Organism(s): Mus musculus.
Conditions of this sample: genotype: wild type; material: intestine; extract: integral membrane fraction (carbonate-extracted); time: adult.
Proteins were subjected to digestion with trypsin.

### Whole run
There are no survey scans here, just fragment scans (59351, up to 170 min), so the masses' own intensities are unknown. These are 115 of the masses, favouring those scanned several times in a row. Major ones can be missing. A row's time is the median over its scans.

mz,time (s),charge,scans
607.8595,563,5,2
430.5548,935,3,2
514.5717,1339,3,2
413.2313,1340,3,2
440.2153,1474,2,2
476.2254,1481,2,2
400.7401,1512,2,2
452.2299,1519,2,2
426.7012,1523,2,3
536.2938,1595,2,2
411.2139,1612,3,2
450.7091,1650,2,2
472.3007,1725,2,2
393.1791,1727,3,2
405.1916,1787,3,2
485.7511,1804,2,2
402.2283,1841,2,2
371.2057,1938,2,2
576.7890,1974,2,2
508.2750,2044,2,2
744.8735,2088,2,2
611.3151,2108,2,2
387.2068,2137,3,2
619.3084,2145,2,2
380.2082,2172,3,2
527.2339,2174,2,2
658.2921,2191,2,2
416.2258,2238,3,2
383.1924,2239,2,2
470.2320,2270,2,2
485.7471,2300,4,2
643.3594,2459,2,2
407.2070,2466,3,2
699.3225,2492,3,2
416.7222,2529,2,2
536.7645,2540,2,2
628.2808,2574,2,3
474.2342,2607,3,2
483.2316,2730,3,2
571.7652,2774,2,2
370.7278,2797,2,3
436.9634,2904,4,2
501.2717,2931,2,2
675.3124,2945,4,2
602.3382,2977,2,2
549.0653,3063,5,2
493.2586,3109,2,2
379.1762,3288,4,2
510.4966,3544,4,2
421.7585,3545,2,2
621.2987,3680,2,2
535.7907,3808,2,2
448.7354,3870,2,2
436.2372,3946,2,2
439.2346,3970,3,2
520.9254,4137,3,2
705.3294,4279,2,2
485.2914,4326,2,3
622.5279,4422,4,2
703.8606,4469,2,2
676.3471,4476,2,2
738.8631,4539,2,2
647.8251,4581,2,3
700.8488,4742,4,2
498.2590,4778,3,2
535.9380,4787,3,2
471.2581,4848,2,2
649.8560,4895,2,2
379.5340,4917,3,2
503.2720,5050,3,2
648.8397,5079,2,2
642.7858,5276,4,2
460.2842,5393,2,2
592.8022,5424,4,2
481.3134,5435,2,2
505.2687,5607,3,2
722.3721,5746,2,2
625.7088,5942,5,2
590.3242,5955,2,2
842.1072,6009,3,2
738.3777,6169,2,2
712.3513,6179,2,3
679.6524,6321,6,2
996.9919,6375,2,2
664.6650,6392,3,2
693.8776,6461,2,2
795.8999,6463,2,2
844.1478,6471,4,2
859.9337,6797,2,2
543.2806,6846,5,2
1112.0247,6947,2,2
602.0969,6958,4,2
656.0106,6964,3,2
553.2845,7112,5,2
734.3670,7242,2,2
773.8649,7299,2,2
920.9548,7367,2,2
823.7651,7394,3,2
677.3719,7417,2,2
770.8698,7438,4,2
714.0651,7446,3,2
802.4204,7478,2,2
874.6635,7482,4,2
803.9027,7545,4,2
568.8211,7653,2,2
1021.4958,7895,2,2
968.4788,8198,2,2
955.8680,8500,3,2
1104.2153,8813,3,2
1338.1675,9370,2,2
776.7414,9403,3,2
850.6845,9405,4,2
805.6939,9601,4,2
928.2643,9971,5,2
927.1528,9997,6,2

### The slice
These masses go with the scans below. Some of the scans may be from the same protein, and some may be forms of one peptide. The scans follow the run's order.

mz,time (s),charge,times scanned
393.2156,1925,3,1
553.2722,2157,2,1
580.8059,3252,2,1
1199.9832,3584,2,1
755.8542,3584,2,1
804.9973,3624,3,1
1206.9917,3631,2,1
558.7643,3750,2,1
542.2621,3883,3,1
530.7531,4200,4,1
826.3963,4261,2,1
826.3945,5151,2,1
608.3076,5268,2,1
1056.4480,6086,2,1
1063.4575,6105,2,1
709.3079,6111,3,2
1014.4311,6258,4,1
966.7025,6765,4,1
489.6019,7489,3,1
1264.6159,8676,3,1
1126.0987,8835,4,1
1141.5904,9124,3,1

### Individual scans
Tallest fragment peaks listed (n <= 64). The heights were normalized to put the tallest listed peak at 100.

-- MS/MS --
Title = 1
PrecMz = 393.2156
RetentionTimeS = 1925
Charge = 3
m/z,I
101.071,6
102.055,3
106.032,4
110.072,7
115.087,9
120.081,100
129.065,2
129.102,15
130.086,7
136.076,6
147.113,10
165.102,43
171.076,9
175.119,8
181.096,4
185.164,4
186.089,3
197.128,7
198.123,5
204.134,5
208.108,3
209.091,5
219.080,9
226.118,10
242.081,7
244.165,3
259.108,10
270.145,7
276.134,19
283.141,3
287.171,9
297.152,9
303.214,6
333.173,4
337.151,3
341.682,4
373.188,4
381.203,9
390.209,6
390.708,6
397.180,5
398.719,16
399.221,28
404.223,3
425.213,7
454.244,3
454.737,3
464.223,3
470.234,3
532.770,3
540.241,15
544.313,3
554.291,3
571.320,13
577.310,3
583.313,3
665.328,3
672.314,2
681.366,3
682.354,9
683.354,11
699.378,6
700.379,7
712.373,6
Match: QPQQIIHGEK (prob. 90%)
Protein: Integrin alpha-3 (Itga3, Q62470)
Peak labels:
101.071,a1
102.055,imm E
110.072,imm H
129.102,y1-H2O
130.086,y1-NH3
147.113,y1
198.123,a2
208.108,b2-H2O
209.091,b2-NH3
226.118,b2
333.173,y3
337.151,b3-NH3
404.223,y7-NH3++
464.223,b4-H2O
470.234,y4
577.310,b5-H2O
583.313,y5

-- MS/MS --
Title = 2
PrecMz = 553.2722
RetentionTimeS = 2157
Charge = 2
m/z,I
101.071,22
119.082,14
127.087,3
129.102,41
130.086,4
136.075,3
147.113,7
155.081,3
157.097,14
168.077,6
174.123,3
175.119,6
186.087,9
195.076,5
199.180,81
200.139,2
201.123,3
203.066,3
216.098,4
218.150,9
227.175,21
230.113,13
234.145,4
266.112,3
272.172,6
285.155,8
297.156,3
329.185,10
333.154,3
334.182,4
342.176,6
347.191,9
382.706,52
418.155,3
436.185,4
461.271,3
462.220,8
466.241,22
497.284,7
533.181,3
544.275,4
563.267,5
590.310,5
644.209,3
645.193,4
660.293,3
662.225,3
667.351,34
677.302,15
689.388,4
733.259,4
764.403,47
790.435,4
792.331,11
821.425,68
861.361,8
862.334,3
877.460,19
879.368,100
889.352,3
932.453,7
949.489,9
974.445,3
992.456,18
Match: LLSDNTDEAK (prob. 99%)
Protein: Tetraspanin-8 (Tspan8, Q8R3G9)
Peak labels:
129.102,y1-H2O
130.086,y1-NH3
147.113,y1
199.180,a2
200.139,y2-H2O
201.123,y2-NH3
218.150,y2
227.175,b2
329.185,y3-H2O
347.191,y3
418.155,internal SDNT
462.220,y4
563.267,y5
792.331,y7
861.361,y8-H2O
862.334,y8-NH3
879.368,y8
974.445,y9-H2O
992.456,y9

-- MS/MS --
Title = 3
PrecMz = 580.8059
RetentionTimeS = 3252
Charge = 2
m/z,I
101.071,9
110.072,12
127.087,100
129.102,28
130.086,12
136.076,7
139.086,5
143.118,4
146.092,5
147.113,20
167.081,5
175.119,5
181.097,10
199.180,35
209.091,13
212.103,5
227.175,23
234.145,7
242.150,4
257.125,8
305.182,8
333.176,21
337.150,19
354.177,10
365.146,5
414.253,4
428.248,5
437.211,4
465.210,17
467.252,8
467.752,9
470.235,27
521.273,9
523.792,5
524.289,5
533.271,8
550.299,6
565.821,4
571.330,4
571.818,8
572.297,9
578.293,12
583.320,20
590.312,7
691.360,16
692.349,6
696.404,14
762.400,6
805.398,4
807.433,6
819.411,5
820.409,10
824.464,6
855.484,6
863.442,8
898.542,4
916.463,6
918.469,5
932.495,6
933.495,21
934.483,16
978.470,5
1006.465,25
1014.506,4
Compared with scan 1, this peptide measures about 17.03 Da lighter. Recurring here: that scan's y1, y3, y4 and y5. Shifted by that mass: that scan's b2 to 209.091.
Match: [-17.0265]-QPQQIIHGEK (prob. 99%)
Protein: Integrin alpha-3 (Itga3, Q62470)
Peak labels:
101.071,imm Q
110.072,imm H
129.102,y1-H2O
130.086,y1-NH3
147.113,y1
181.097,a2
209.091,b2
333.176,y3
337.150,b3
354.177,internal PQQ
437.211,a4
465.210,b4
470.235,y4
550.299,a5
572.297,p-NH3++
578.293,b5
583.320,y5
696.404,y6
807.433,y7-NH3
824.464,y7
1014.506,b9

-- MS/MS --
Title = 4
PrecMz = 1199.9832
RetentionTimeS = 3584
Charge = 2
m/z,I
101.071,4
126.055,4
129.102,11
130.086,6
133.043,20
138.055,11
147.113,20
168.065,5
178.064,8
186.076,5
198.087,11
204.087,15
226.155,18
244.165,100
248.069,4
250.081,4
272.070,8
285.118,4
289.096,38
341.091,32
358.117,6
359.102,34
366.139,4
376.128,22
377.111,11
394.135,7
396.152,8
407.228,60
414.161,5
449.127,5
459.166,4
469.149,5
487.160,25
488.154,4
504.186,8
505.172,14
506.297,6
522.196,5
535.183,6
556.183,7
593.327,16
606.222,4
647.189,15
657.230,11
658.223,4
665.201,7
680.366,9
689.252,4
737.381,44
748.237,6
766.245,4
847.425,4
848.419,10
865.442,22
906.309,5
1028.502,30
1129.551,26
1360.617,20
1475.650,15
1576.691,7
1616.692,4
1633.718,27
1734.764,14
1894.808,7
Match: ESC[+57.0215]QC[+57.0215]TGTDC[+57.0215]ATYQGSSVYPK (prob. 99%)
Protein: Tetraspanin-8 (Tspan8, Q8R3G9)
Peak labels:
101.071,imm Q
129.102,y1-H2O
130.086,y1-NH3
133.043,imm C(cam)
147.113,y1
226.155,y2-H2O
244.165,y2
248.069,internal SC[+57.0215]
289.096,internal C[+57.0215]Q
358.117,internal SC[+57.0215]Q-H2O
359.102,b3-H2O
376.128,internal SC[+57.0215]Q
377.111,b3
407.228,y3
449.127,internal C[+57.0215]QC[+57.0215]
487.160,b4-H2O
505.172,b4
506.297,y4
593.327,y5
647.189,b5-H2O
665.201,b5
680.366,y6
737.381,y7
748.237,b6-H2O
766.245,b6
847.425,y8-H2O
848.419,y8-NH3
865.442,y8
906.309,b8-H2O
1028.502,y9
1129.551,y10
1360.617,y12
1475.650,y13
1576.691,y14
1616.692,y15-NH3
1633.718,y15
1734.764,y16
1894.808,y17

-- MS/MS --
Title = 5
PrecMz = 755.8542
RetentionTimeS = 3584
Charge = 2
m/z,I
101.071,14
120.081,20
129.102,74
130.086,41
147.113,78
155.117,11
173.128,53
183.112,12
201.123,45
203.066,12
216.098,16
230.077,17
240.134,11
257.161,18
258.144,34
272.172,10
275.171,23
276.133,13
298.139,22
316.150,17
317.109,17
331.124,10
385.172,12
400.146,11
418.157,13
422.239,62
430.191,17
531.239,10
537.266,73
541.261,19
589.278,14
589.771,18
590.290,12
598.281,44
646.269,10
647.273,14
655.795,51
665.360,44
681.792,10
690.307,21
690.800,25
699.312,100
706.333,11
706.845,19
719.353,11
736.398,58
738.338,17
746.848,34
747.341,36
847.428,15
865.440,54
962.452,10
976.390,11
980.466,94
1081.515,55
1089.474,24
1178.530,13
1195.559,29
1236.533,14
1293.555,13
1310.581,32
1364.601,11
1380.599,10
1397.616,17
Match: LSDNTDEAKDFQK (prob. 99%)
Protein: Tetraspanin-8 (Tspan8, Q8R3G9)
Peak labels:
101.071,imm Q
120.081,imm F
129.102,y1-H2O
130.086,y1-NH3
147.113,y1
173.128,a2
183.112,b2-H2O
201.123,b2
203.066,internal SD
216.098,internal NT
230.077,internal DN
257.161,y2-H2O
258.144,y2-NH3
275.171,y2
276.133,internal FQ
298.139,b3-H2O
316.150,b3
317.109,internal SDN
331.124,internal DNT
418.157,internal SDNT
422.239,y3
430.191,b4
531.239,b5
537.266,y4
541.261,y9++
589.278,y10-H2O++
589.771,y10-NH3++
598.281,y10++
646.269,b6
655.795,y11++
665.360,y5
690.307,y12-H2O++
690.800,y12-NH3++
699.312,y12++
736.398,y6
746.848,p-H2O++
747.341,p-NH3++
847.428,y7-H2O
865.440,y7
962.452,y8-H2O
980.466,y8
1081.515,y9
1089.474,b10
1178.530,y10-NH3
1195.559,y10
1236.533,b11
1293.555,y11-NH3
1310.581,y11
1364.601,b12
1380.599,y12-NH3
1397.616,y12

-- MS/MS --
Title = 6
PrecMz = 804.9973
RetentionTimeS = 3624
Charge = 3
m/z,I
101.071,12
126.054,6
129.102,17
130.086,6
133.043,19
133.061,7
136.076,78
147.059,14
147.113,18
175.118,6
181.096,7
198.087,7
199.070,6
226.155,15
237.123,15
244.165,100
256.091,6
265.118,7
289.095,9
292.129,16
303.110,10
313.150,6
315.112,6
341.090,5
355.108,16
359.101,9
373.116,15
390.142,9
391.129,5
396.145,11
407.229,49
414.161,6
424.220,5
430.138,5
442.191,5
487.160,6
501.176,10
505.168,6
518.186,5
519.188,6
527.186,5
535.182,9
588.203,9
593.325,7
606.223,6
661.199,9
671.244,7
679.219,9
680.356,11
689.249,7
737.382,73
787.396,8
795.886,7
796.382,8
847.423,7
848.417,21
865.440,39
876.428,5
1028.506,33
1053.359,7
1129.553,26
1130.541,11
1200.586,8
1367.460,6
Compared with scan 4, the neutral mass is about 14.02 Da heavier. Shared peaks include that scan's y2, y3, y5, y6, y7, y8, y9 and y10. Shifted by that mass: scan 4's b3 to 391.129, b4 to 519.188, b5 to 679.219.
Match: ESC[+71.0371]QC[+57.0215]TGTDC[+57.0215]ATYQGSSVYPK (prob. 75%) / none of these (prob. 25%)
Protein: Tetraspanin-8 (Tspan8, Q8R3G9), if the peptide is right
Peak labels:
101.071,imm Q
129.102,y1-H2O
130.086,y1-NH3
133.043,imm C(cam)
136.076,imm Y
147.113,y1
199.070,b2-H2O
226.155,y2-H2O
237.123,internal TY-CO
244.165,y2
265.118,internal TY
289.095,internal QC[+57.0215]
292.129,internal YQ
303.110,internal C[+71.0371]Q
373.116,b3-H2O
390.142,internal SC[+71.0371]Q
391.129,b3
407.229,y3
424.220,y8-H2O++
501.176,b4-H2O
519.188,b4
593.325,y5
661.199,b5-H2O
679.219,b5
680.356,y6
737.382,y7
847.423,y8-H2O
848.417,y8-NH3
865.440,y8
1028.506,y9
1053.359,b9
1129.553,y10
1200.586,y11
1367.460,b12-H2O

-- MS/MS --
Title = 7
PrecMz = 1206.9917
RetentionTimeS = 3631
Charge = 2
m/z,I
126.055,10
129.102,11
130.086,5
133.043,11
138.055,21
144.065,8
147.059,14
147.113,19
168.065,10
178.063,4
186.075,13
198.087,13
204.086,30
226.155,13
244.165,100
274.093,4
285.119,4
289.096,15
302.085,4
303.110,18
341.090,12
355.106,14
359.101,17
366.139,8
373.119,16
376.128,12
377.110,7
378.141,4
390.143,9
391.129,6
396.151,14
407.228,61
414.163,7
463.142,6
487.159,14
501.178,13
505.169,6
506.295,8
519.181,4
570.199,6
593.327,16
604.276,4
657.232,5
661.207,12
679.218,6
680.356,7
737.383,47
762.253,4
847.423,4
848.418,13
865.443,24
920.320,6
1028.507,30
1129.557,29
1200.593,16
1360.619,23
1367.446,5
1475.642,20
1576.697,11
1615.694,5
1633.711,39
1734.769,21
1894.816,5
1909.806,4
Relative to scan 4, this peptide measures about 14.02 Da heavier. Recurring here: scan 4's y9, y10, y12, y13, y14, y15, y16 and y17. Shifted by that mass: scan 4's b3 to 391.129, b4 to 519.181, b5 to 679.218.
Match: E[+14.0157]SC[+57.0215]QC[+57.0215]TGTDC[+57.0215]ATYQGSSVYPK (prob. 90%)
Protein: Tetraspanin-8 (Tspan8, Q8R3G9)
Peak labels:
129.102,y1-H2O
130.086,y1-NH3
133.043,imm C(cam)
147.113,y1
226.155,y2-H2O
244.165,y2
289.096,internal C[+57.0215]Q
359.101,internal TDC[+57.0215]-H2O
373.119,b3-H2O
376.128,internal SC[+57.0215]Q
377.110,internal TDC[+57.0215]
390.143,internal QC[+57.0215]T
391.129,b3
407.228,y3
501.178,b4-H2O
506.295,y4
519.181,b4
593.327,y5
661.207,b5-H2O
679.218,b5
680.356,y6
737.383,y7
762.253,b6-H2O
847.423,y8-H2O
848.418,y8-NH3
865.443,y8
920.320,b8-H2O
1028.507,y9
1129.557,y10
1200.593,y11
1360.619,y12
1367.446,b12-H2O
1475.642,y13
1576.697,y14
1615.694,y15-H2O
1633.711,y15
1734.769,y16
1894.816,y17

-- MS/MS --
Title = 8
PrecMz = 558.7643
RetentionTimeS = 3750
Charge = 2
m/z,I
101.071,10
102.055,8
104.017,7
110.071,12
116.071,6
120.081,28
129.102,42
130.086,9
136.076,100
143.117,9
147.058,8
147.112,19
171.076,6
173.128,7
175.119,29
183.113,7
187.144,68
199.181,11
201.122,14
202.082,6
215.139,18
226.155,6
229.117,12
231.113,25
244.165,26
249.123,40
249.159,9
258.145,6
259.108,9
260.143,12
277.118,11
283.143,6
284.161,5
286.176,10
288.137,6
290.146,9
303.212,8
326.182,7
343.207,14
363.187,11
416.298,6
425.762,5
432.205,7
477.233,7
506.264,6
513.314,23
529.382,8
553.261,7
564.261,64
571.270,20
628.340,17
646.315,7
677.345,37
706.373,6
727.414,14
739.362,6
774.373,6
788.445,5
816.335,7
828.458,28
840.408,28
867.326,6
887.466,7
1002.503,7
Match: EFYLSNSEK (prob. 99%)
Protein: Palmitoyltransferase ZDHHC20 (Zdhhc20, Q5Y5T1)
Peak labels:
102.055,a1
120.081,imm F
129.102,y1-H2O
130.086,y1-NH3
136.076,imm Y
147.112,y1
249.123,a2
258.145,y2-H2O
259.108,b2-H2O
277.118,b2
363.187,y3
477.233,y4
553.261,b4
564.261,y5
677.345,y6
840.408,y7

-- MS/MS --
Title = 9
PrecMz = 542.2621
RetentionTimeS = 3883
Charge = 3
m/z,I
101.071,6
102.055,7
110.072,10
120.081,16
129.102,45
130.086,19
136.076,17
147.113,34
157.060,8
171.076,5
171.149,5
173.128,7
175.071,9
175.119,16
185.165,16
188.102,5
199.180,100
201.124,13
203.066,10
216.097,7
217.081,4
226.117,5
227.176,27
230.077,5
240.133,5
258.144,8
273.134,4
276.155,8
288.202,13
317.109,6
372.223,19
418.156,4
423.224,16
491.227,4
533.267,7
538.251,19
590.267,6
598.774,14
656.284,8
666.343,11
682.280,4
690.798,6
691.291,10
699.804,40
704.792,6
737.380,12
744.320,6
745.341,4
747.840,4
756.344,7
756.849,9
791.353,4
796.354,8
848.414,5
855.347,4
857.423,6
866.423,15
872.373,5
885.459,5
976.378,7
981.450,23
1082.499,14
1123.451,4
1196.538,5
Relative to scan 2, this peptide measures about 519.23 Da heavier. Shared peaks include scan 2's b2 and y1. Shifted by that mass: that scan's y2 to 737.380 (y6 here), y3 to 866.423 (y7 here), y4 to 981.450 (y8 here), y5 to 1082.499 (y9 here).
Match: LLSDNTDEAKDFQ[+0.9840]K (prob. 99%)
Protein: Tetraspanin-8 (Tspan8, Q8R3G9)
Peak labels:
102.055,imm E
120.081,imm F
129.102,y1-H2O
130.086,y1-NH3
147.113,y1
173.128,internal LS-CO
175.071,internal SD-CO
188.102,internal NT-CO
199.180,a2
201.124,internal LS
203.066,internal SD
216.097,internal NT
217.081,internal TD
227.176,b2
230.077,internal DN
258.144,y2-H2O
276.155,y2
317.109,internal SDN
418.156,internal SDNT
423.224,y3
491.227,y8++
538.251,y4
590.267,y10-NH3++
598.774,y10++
656.284,y11++
666.343,y5
690.798,y12-H2O++
691.291,y12-NH3++
699.804,y12++
737.380,y6
747.840,y13-NH3++
756.344,y13++
756.849,y13++ isotope
848.414,y7-H2O
866.423,y7
981.450,y8
1082.499,y9
1196.538,y10

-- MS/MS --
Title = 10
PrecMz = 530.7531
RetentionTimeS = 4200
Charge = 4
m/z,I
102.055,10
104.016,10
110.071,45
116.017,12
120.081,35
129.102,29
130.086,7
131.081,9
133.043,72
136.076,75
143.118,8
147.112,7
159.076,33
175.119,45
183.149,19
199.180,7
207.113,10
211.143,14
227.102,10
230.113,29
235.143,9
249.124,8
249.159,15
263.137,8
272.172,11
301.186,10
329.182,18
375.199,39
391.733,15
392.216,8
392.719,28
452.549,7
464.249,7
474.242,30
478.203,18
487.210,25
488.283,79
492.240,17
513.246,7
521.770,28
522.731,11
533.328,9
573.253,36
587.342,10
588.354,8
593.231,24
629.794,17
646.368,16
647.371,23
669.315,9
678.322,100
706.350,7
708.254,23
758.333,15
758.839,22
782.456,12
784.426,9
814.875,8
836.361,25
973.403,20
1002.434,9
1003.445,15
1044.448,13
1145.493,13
Match: TGAVYLC[+57.0215]PLTAHKDDC[+71.0371]ER (prob. 70%) / none of these (prob. 30%)
Protein: Integrin alpha-3 (Itga3, Q62470), if the peptide is right
Peak labels:
102.055,imm E
110.071,imm H
131.081,a2
133.043,imm C(cam)
136.076,imm Y
159.076,b2
175.119,y1
183.149,internal PL-CO
211.143,internal PL
230.113,b3
235.143,internal VY-CO
263.137,internal VY
301.186,a4
329.182,b4
452.549,y11+++
464.249,a5
474.242,b5-H2O
478.203,y3
487.210,y7++
492.240,b5
522.731,y8++
573.253,y9++
593.231,y4
629.794,y10++
669.315,y11-H2O++
678.322,y11++
708.254,y5
758.333,y12++
758.839,y12++ isotope
814.875,y13++
836.361,y6
973.403,y7
1044.448,y8
1145.493,y9

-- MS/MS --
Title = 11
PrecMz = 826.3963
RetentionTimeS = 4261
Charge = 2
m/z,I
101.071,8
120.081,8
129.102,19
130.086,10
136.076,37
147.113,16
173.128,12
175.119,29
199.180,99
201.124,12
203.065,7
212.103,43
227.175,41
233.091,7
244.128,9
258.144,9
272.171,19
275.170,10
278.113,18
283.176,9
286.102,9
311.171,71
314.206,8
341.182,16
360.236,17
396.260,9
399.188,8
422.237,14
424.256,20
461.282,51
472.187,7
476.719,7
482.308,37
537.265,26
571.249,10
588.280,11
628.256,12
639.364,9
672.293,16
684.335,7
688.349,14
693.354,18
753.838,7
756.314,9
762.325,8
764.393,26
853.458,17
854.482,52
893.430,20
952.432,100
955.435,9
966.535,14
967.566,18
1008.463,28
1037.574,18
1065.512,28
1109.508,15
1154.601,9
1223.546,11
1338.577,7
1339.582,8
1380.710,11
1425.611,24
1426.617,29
Compared with scan 9, this peptide measures about 27.01 Da heavier. Shared peaks include that scan's b2 and y1. Shifted by that mass: that scan's y5 to 693.354, y6 to 764.393, y7 to 893.430, y8 to 1008.463, y9 to 1109.508.
Match: LLSDNTDEAK[+27.9949]DFQK (prob. 90%)
Protein: Tetraspanin-8 (Tspan8, Q8R3G9)
Peak labels:
101.071,imm Q
120.081,imm F
129.102,y1-H2O
130.086,y1-NH3
147.113,y1
199.180,a2
227.175,b2
258.144,y2-NH3
275.170,y2
314.206,b3
422.237,y3
537.265,y4
693.354,y5
764.393,y6
893.430,y7
1008.463,y8
1109.508,y9
1223.546,y10
1338.577,y11
1339.582,y11 isotope
1425.611,y12
1426.617,y12 isotope

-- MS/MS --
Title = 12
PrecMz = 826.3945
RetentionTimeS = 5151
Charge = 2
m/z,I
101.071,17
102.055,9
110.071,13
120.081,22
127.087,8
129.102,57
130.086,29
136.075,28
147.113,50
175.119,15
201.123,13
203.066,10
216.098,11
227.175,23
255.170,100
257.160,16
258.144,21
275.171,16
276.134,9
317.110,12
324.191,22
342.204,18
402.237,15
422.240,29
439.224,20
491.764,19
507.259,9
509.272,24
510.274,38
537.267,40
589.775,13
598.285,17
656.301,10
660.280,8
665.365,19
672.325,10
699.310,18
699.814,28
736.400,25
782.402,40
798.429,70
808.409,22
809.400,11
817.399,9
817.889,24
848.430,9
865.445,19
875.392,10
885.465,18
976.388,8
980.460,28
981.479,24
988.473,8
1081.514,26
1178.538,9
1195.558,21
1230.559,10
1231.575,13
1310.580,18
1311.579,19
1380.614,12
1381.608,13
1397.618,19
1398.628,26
The same precursor as scan 11, but 15 min later. A modification may sit on another residue here, which would move the fragments between the two sites. Recurring here: that scan's y1, y2, y3 and y4.
Match: [+27.9949]-LLSDNTDEAKDFQK (prob. 85%) / none of these (prob. 15%)
Protein: Tetraspanin-8 (Tspan8, Q8R3G9)
Peak labels:
101.071,imm Q
102.055,imm E
120.081,imm F
129.102,y1-H2O
130.086,y1-NH3
147.113,y1
201.123,internal LS
203.066,internal SD
216.098,internal NT
227.175,a2
255.170,b2
257.160,y2-H2O
258.144,y2-NH3
275.171,y2
276.134,internal FQ
317.110,internal SDN
324.191,b3-H2O
342.204,b3
422.240,y3
439.224,b4-H2O
537.267,y4
589.775,y10-NH3++
598.285,y10++
665.365,y5
672.325,b6
699.310,y12++
699.814,y12++ isotope
736.400,y6
817.399,p-H2O++
817.889,p-NH3++
865.445,y7
980.460,y8
1081.514,y9
1178.538,y10-NH3
1195.558,y10
1230.559,b11
1310.580,y11
1311.579,y11 isotope
1380.614,y12-NH3
1381.608,y12-NH3 isotope
1397.618,y12
1398.628,y12 isotope

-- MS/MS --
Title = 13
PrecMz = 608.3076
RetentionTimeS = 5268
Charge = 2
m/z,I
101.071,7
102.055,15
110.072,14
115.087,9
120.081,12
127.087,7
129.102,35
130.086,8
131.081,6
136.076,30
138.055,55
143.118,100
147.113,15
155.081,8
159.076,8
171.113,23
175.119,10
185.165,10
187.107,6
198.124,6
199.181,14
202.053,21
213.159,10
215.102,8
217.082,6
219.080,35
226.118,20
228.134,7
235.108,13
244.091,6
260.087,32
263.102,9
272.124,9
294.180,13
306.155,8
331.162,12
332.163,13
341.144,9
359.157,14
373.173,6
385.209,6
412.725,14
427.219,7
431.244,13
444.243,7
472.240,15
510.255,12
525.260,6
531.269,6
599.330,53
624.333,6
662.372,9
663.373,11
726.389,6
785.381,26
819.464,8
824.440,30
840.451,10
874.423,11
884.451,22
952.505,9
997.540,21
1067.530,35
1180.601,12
Match: AM[+15.9949]IVFQSEFK (prob. 99%)
Protein: Tetraspanin-8 (Tspan8, Q8R3G9)
Peak labels:
101.071,imm Q
102.055,imm E
120.081,imm F
129.102,y1-H2O
130.086,y1-NH3
147.113,y1
155.081,b2-CH4SO
219.080,b2
294.180,y2
332.163,b3
510.255,y4
785.381,y6
884.451,y7
997.540,y8

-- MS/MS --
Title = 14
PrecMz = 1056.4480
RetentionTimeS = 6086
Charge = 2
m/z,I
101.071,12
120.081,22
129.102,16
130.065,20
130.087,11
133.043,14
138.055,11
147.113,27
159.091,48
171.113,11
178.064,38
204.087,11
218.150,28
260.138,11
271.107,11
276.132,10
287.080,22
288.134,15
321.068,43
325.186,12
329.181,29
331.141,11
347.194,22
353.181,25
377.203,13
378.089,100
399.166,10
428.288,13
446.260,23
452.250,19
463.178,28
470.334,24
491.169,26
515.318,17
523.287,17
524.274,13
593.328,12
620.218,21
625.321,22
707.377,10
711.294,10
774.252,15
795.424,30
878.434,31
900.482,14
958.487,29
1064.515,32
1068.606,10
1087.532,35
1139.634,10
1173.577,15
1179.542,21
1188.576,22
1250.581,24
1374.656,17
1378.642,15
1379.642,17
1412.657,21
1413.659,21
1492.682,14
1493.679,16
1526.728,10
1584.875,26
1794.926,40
Match: C[+57.0215]C[+57.0215]GLENGAADWGNNFVEAK (prob. 99%)
Protein: Tetraspanin-8 (Tspan8, Q8R3G9)
Peak labels:
120.081,imm F
129.102,y1-H2O
130.087,y1-NH3
133.043,a1
147.113,y1
159.091,imm W
171.113,internal GL
218.150,y2
321.068,b2
329.181,y3-H2O
331.141,internal C[+57.0215]GL
347.194,y3
378.089,b3
446.260,y4
463.178,a4
491.169,b4
593.328,y5
620.218,b5
707.377,y6
774.252,b7-NH3
878.434,y8
1064.515,y9
1179.542,y10
1250.581,y11
1378.642,y13
1379.642,y13 isotope
1492.682,y14
1493.679,y14 isotope

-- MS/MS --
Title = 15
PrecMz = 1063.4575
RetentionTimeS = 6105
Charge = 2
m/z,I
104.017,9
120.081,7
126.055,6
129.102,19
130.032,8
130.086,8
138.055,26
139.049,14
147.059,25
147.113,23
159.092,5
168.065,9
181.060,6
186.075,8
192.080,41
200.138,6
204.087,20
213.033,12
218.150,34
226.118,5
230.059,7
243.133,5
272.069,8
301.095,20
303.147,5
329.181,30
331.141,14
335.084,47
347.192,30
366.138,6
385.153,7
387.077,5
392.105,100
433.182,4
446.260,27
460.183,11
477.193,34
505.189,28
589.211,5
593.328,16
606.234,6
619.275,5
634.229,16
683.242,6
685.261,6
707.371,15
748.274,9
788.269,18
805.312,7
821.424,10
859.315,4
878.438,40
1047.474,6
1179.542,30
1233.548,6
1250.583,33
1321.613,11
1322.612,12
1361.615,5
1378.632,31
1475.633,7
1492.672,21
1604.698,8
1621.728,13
Compared with scan 14, this peptide measures about 14.02 Da heavier. Recurring here: scan 14's y4, y5, y6, y8, y10, y11, y13 and y14. Moved by the same mass: that scan's b2 to 335.084, b3 to 392.105, b4 to 505.189, b5 to 634.229.
Match: C[+71.0371]C[+57.0215]GLENGAADWGNNFVEAK (prob. 90%)
Protein: Tetraspanin-8 (Tspan8, Q8R3G9)
Peak labels:
120.081,imm F
129.102,y1-H2O
130.086,y1-NH3
147.059,a1
147.113,y1
159.092,imm W
200.138,y2-H2O
218.150,y2
243.133,internal LE
329.181,y3-H2O
331.141,internal C[+57.0215]GL
335.084,b2
347.192,y3
392.105,b3
433.182,internal GNNF
446.260,y4
460.183,internal C[+57.0215]GLE
477.193,a4
505.189,b4
593.328,y5
606.234,a5
634.229,b5
707.371,y6
748.274,b6
788.269,b7-NH3
878.438,y8
1179.542,y10
1233.548,y11-NH3
1250.583,y11
1321.613,y12
1322.612,y12 isotope
1361.615,y13-NH3
1378.632,y13
1492.672,y14
1604.698,y15-NH3
1621.728,y15

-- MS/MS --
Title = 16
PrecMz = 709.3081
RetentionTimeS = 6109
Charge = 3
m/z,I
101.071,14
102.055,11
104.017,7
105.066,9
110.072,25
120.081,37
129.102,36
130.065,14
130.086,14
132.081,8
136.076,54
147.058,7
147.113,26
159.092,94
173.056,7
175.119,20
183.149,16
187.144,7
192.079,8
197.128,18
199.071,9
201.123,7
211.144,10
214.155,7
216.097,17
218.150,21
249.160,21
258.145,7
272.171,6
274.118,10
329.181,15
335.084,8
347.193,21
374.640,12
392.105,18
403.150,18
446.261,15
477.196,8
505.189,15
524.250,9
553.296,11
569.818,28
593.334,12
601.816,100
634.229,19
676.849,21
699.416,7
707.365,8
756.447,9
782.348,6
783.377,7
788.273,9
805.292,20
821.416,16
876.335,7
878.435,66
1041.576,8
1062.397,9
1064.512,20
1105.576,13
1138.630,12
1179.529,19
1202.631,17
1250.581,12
The same neutral mass as scan 15, in a different charge state and at about the same time. Recurring here: scan 15's y2, y3, y4, y5, y6, y8, y10 and y11.
Match: C[+71.0371]C[+57.0215]GLENGAADWGNNFVEAK (prob. 90%)
Protein: Tetraspanin-8 (Tspan8, Q8R3G9)
Peak labels:
102.055,imm E
120.081,imm F
129.102,y1-H2O
130.086,y1-NH3
147.058,a1
147.113,y1
159.092,imm W
201.123,y2-NH3
218.150,y2
329.181,y3-H2O
335.084,b2
347.193,y3
392.105,b3
446.261,y4
477.196,a4
505.189,b4
524.250,y9-NH3++
593.334,y5
634.229,b5
707.365,y6
788.273,b7-NH3
805.292,b7
821.416,y7
876.335,b8
878.435,y8
1062.397,b10
1064.512,y9
1179.529,y10
1250.581,y11

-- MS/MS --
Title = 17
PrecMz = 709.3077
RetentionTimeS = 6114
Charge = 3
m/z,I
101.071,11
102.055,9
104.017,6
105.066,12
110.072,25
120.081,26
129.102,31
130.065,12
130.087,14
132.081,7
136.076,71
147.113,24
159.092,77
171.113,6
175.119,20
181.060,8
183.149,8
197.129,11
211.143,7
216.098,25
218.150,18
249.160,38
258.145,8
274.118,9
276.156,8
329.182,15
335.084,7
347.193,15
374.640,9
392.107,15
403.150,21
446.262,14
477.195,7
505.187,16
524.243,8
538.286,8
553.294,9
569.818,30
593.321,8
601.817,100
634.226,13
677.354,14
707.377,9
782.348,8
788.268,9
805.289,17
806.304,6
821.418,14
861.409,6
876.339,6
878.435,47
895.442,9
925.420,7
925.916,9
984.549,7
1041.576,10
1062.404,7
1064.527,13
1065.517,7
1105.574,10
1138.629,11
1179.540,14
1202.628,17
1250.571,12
The same neutral mass as scan 15, in a different charge state and at about the same time. Recurring here: scan 15's y2, y3, y4, y5, y6, y8, y10 and y11.
Match: C[+71.0371]C[+57.0215]GLENGAADWGNNFVEAK (prob. 90%)
Protein: Tetraspanin-8 (Tspan8, Q8R3G9)
Peak labels:
102.055,imm E
120.081,imm F
129.102,y1-H2O
130.087,y1-NH3
147.113,y1
159.092,imm W
218.150,y2
329.182,y3-H2O
335.084,b2
347.193,y3
392.107,b3
446.262,y4
477.195,a4
505.187,b4
524.243,y9-NH3++
593.321,y5
634.226,b5
707.377,y6
788.268,b7-NH3
805.289,b7
821.418,y7
861.409,y8-NH3
876.339,b8
878.435,y8
1062.404,b10
1064.527,y9
1179.540,y10
1250.571,y11

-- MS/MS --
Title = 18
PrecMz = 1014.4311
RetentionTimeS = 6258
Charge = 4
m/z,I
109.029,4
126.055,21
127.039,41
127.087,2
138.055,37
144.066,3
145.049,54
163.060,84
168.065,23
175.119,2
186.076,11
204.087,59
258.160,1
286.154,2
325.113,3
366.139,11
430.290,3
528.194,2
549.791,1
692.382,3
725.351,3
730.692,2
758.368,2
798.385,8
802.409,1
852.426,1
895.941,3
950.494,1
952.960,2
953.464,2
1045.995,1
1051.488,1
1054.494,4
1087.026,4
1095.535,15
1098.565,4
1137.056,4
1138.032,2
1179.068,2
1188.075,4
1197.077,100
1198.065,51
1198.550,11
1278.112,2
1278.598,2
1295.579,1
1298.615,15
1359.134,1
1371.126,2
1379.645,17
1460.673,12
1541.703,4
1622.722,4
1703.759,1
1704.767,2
Match: VWN[+1864.6342]STFIEDYKDFDRVR (prob. 90%)
Protein: Integrin alpha-3 (Itga3, Q62470)
Peak labels:
138.055,oxonium HexNAc fragment
144.066,oxonium HexNAc fragment
168.065,oxonium HexNAc-2H2O
175.119,y1
186.076,oxonium HexNAc-H2O
204.087,oxonium HexNAc
258.160,a2
286.154,b2
366.139,oxonium HexHexNAc
430.290,y3
528.194,oxonium Hex2HexNAc
549.791,y8++
692.382,y5
730.692,Y0+++
798.385,Y1+++
852.426,y13++
895.941,y14++
952.960,y15++
953.464,y15++ isotope
1045.995,y16++
1095.535,Y0++
1098.565,y8
1197.077,Y1++
1298.615,Y2++
1379.645,Y3++
1460.673,Y4++
1541.703,Y5++

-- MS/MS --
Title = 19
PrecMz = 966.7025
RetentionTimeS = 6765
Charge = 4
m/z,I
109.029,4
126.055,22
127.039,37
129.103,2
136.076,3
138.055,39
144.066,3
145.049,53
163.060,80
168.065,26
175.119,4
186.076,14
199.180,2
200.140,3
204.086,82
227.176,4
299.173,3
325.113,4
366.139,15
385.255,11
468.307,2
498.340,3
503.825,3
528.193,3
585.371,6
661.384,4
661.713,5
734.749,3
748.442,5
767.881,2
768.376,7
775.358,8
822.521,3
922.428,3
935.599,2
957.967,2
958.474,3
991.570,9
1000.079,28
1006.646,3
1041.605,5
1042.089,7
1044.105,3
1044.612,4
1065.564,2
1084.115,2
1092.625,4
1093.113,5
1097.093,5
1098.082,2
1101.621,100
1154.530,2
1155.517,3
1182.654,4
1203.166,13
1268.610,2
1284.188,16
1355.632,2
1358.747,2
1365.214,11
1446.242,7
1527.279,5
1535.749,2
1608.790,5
Match: DKLRPIVIAMN[+1864.6342]YSLPLR (prob. 90%)
Protein: Integrin alpha-3 (Itga3, Q62470)
Peak labels:
136.076,imm Y
138.055,oxonium HexNAc fragment
144.066,oxonium HexNAc fragment
168.065,oxonium HexNAc-2H2O
175.119,y1
186.076,oxonium HexNAc-H2O
204.086,oxonium HexNAc
366.139,oxonium HexHexNAc
385.255,y3
468.307,b8++
498.340,y4
503.825,b9++
528.193,oxonium Hex2HexNAc
585.371,y5
734.749,Y1+++
748.442,y6
822.521,b7
935.599,b8
1000.079,Y0++
1006.646,b9
1101.621,Y1++
1203.166,Y2++
1284.188,Y3++
1365.214,Y4++
1446.242,Y5++

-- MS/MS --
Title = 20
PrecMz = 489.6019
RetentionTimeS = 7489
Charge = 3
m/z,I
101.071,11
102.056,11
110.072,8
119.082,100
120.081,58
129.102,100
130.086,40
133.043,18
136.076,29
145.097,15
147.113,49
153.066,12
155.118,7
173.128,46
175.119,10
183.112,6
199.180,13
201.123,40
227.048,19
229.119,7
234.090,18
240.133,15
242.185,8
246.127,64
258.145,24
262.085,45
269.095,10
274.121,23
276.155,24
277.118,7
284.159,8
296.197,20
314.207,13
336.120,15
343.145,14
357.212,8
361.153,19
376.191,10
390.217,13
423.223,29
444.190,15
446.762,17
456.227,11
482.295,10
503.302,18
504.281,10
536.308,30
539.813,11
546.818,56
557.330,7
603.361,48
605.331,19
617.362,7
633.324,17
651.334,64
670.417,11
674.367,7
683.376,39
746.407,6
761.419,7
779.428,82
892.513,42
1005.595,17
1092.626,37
Match: TC[+57.0215]LSLIKDLFEK (prob. 99%)
Protein: Tetraspanin-8 (Tspan8, Q8R3G9)
Peak labels:
102.056,imm E
120.081,imm F
129.102,y1-H2O
130.086,y1-NH3
133.043,imm C(cam)
147.113,y1
173.128,internal LS-CO
183.112,internal LS-H2O
201.123,internal LS
229.119,internal DL
234.090,a2
242.185,internal IK
246.127,internal C[+57.0215]L-CO
258.145,y2-H2O
262.085,b2
274.121,internal C[+57.0215]L
276.155,y2
277.118,internal FE
296.197,internal LSL-H2O
314.207,internal LSL
343.145,internal C[+57.0215]LS-H2O
357.212,internal IKD
361.153,internal C[+57.0215]LS
390.217,y6++
423.223,y3
444.190,b4-H2O
446.762,y7++
503.302,y8++
504.281,internal KDLF
536.308,y4
546.818,y9++
603.361,y10++
633.324,y5-H2O
651.334,y5
674.367,y11-H2O++
683.376,y11++
761.419,y6-H2O
779.428,y6
892.513,y7
1005.595,y8
1092.626,y9

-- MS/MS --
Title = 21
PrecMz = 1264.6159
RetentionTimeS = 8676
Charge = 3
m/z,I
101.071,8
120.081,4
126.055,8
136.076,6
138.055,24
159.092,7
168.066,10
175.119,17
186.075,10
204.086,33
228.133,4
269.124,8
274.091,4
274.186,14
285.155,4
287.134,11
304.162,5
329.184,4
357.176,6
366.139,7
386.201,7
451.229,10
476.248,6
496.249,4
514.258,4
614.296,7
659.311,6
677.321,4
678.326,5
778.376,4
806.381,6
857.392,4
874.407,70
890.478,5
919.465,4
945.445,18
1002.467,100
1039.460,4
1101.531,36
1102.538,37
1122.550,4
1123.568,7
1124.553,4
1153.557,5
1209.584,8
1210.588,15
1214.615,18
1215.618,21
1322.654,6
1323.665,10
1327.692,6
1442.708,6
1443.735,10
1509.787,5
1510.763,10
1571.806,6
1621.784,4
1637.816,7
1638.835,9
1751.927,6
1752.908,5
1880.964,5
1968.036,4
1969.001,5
Match: GTQVGAYFGSAIALADLNNDGWQDLLVGAPYYFER (prob. 90%)
Protein: Integrin alpha-3 (Itga3, Q62470)
Peak labels:
101.071,imm Q
120.081,imm F
136.076,imm Y
159.092,imm W
175.119,y1
228.133,internal QV
269.124,b3-H2O
285.155,internal QVG
287.134,b3
304.162,y2
357.176,internal QDL
386.201,b4
451.229,y3
496.249,b6-H2O
514.258,b6
614.296,y4
659.311,b7-H2O
677.321,b7
806.381,b8-H2O
857.392,y6-NH3
874.407,y6
945.445,y7
1002.467,y8
1101.531,y9
1102.538,y9 isotope
1214.615,y10
1215.618,y10 isotope
1327.692,y11
1442.708,y12

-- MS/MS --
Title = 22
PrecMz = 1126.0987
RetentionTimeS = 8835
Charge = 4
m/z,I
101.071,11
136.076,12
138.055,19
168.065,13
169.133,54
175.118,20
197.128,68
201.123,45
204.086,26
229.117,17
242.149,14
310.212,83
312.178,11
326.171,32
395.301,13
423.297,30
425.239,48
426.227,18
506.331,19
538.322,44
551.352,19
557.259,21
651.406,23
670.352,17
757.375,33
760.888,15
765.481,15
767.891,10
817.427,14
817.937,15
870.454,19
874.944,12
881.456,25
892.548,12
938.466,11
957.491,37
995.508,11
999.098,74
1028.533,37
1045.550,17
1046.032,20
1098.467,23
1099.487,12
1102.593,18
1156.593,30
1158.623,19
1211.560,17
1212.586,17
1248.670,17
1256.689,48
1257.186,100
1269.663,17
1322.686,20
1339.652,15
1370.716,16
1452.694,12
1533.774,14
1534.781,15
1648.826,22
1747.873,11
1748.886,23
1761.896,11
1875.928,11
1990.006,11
Match: DLPVLLQLSTSSHQDNLQPVLLTLQVDYTLQASLSLMNHR (prob. 99%)
Protein: Integrin alpha-3 (Itga3, Q62470)
Peak labels:
101.071,imm Q
136.076,imm Y
169.133,internal PV-CO
175.118,y1
197.128,internal PV
201.123,a2
229.117,b2
242.149,internal LQ
310.212,internal LPV
312.178,y2
326.171,b3
423.297,internal LPVL
425.239,b4
426.227,y3
538.322,b5
551.352,internal PVLLQ
557.259,y4
651.406,b6
670.352,y5
757.375,y6
817.937,b15++
870.454,y7
874.944,b16++
892.548,b8
938.466,y16++
957.491,y8
995.508,b18++
1028.533,y9
1045.550,y18++
1156.593,y10
1158.623,y20++
1248.670,b23-NH3++
1256.689,y22++
1257.186,b23++
1269.663,y11
1370.716,y12
1533.774,y13
1534.781,y13 isotope
1648.826,y14
1747.873,y15
1748.886,b16
1761.896,y31++
1875.928,y16
1990.006,b18

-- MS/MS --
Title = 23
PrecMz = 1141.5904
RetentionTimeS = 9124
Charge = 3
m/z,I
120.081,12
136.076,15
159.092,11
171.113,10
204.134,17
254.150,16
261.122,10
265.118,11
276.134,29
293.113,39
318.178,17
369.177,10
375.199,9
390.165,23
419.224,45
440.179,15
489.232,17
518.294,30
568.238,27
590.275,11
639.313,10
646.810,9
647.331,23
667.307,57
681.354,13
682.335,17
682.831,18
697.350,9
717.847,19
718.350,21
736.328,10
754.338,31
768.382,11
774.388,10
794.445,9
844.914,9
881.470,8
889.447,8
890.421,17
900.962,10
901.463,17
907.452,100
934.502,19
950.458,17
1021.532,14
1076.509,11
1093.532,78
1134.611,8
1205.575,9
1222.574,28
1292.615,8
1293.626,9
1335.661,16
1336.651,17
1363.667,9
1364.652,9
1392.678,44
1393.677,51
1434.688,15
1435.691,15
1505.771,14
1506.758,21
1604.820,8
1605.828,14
Match: YEFQVSPVGDGLAALGTLVLGLEWPYEVTNGK (prob. 99%)
Protein: Integrin alpha-3 (Itga3, Q62470)
Peak labels:
120.081,imm F
136.076,imm Y
159.092,imm W
171.113,internal GL
204.134,y2
254.150,internal PVG
261.122,internal PY
265.118,a2
276.134,internal FQ
293.113,b2
318.178,y3
369.177,internal PVGD
375.199,internal FQV
390.165,internal PYE
419.224,y4
440.179,b3
489.232,internal PYEV
518.294,y5
568.238,b4
639.313,a5
647.331,y6
667.307,b5
736.328,b6-H2O
754.338,b6
889.447,y8-H2O
890.421,y8-NH3
901.463,y16-NH3++
907.452,y8
950.458,b8
1076.509,y9-NH3
1093.532,y9
1222.574,y10
1292.615,b12
1293.626,b12 isotope
1335.661,y11
1363.667,b13
1392.678,y12
1393.677,y12 isotope
1434.688,b14
1435.691,b14 isotope
1505.771,y13

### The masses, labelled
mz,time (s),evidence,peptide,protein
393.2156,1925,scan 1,QPQQIIHGEK,Itga3
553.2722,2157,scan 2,LLSDNTDEAK,Tspan8
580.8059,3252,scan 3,[-17.0265]-QPQQIIHGEK,Itga3
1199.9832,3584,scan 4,ESC[+57.0215]QC[+57.0215]TGTDC[+57.0215]ATYQGSSVYPK,Tspan8
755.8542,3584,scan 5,LSDNTDEAKDFQK,Tspan8
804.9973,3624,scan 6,ESC[+71.0371]QC[+57.0215]TGTDC[+57.0215]ATYQGSSVYPK (uncertain),"Tspan8, if the peptide is right"
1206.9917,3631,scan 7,E[+14.0157]SC[+57.0215]QC[+57.0215]TGTDC[+57.0215]ATYQGSSVYPK,Tspan8
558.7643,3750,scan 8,EFYLSNSEK,Zdhhc20
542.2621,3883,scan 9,LLSDNTDEAKDFQ[+0.9840]K,Tspan8
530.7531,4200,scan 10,TGAVYLC[+57.0215]PLTAHKDDC[+71.0371]ER (uncertain),"Itga3, if the peptide is right"
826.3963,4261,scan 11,LLSDNTDEAK[+27.9949]DFQK,Tspan8
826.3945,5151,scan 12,[+27.9949]-LLSDNTDEAKDFQK,Tspan8
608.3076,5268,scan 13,AM[+15.9949]IVFQSEFK,Tspan8
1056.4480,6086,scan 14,C[+57.0215]C[+57.0215]GLENGAADWGNNFVEAK,Tspan8
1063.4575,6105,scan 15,C[+71.0371]C[+57.0215]GLENGAADWGNNFVEAK,Tspan8
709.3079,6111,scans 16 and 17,C[+71.0371]C[+57.0215]GLENGAADWGNNFVEAK,Tspan8
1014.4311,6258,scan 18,VWN[+1864.6342]STFIEDYKDFDRVR,Itga3
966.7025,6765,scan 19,DKLRPIVIAMN[+1864.6342]YSLPLR,Itga3
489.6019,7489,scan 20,TC[+57.0215]LSLIKDLFEK,Tspan8
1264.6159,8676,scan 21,GTQVGAYFGSAIALADLNNDGWQDLLVGAPYYFER,Itga3
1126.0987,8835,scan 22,DLPVLLQLSTSSHQDNLQPVLLTLQVDYTLQASLSLMNHR,Itga3
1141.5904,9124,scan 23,YEFQVSPVGDGLAALGTLVLGLEWPYEVTNGK,Itga3

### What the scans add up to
- Scans 1, 3, 18, 19, 21, 22 and 23: 6 peptides of Integrin alpha-3 (Itga3, Q62470). These scans cover residues 301-335, 413-422, 564-580, 733-772, 799-830 and 935-951 of its 1053 residues. Scan 10 may belong here too.
- Scans 2, 4, 5, 7, 9, 11, 12, 13, 14, 15, 16, 17 and 20: 7 peptides of Tetraspanin-8 (Tspan8, Q8R3G9). These scans cover residues 127-202 of its 235 residues. Scan 6 may belong here too.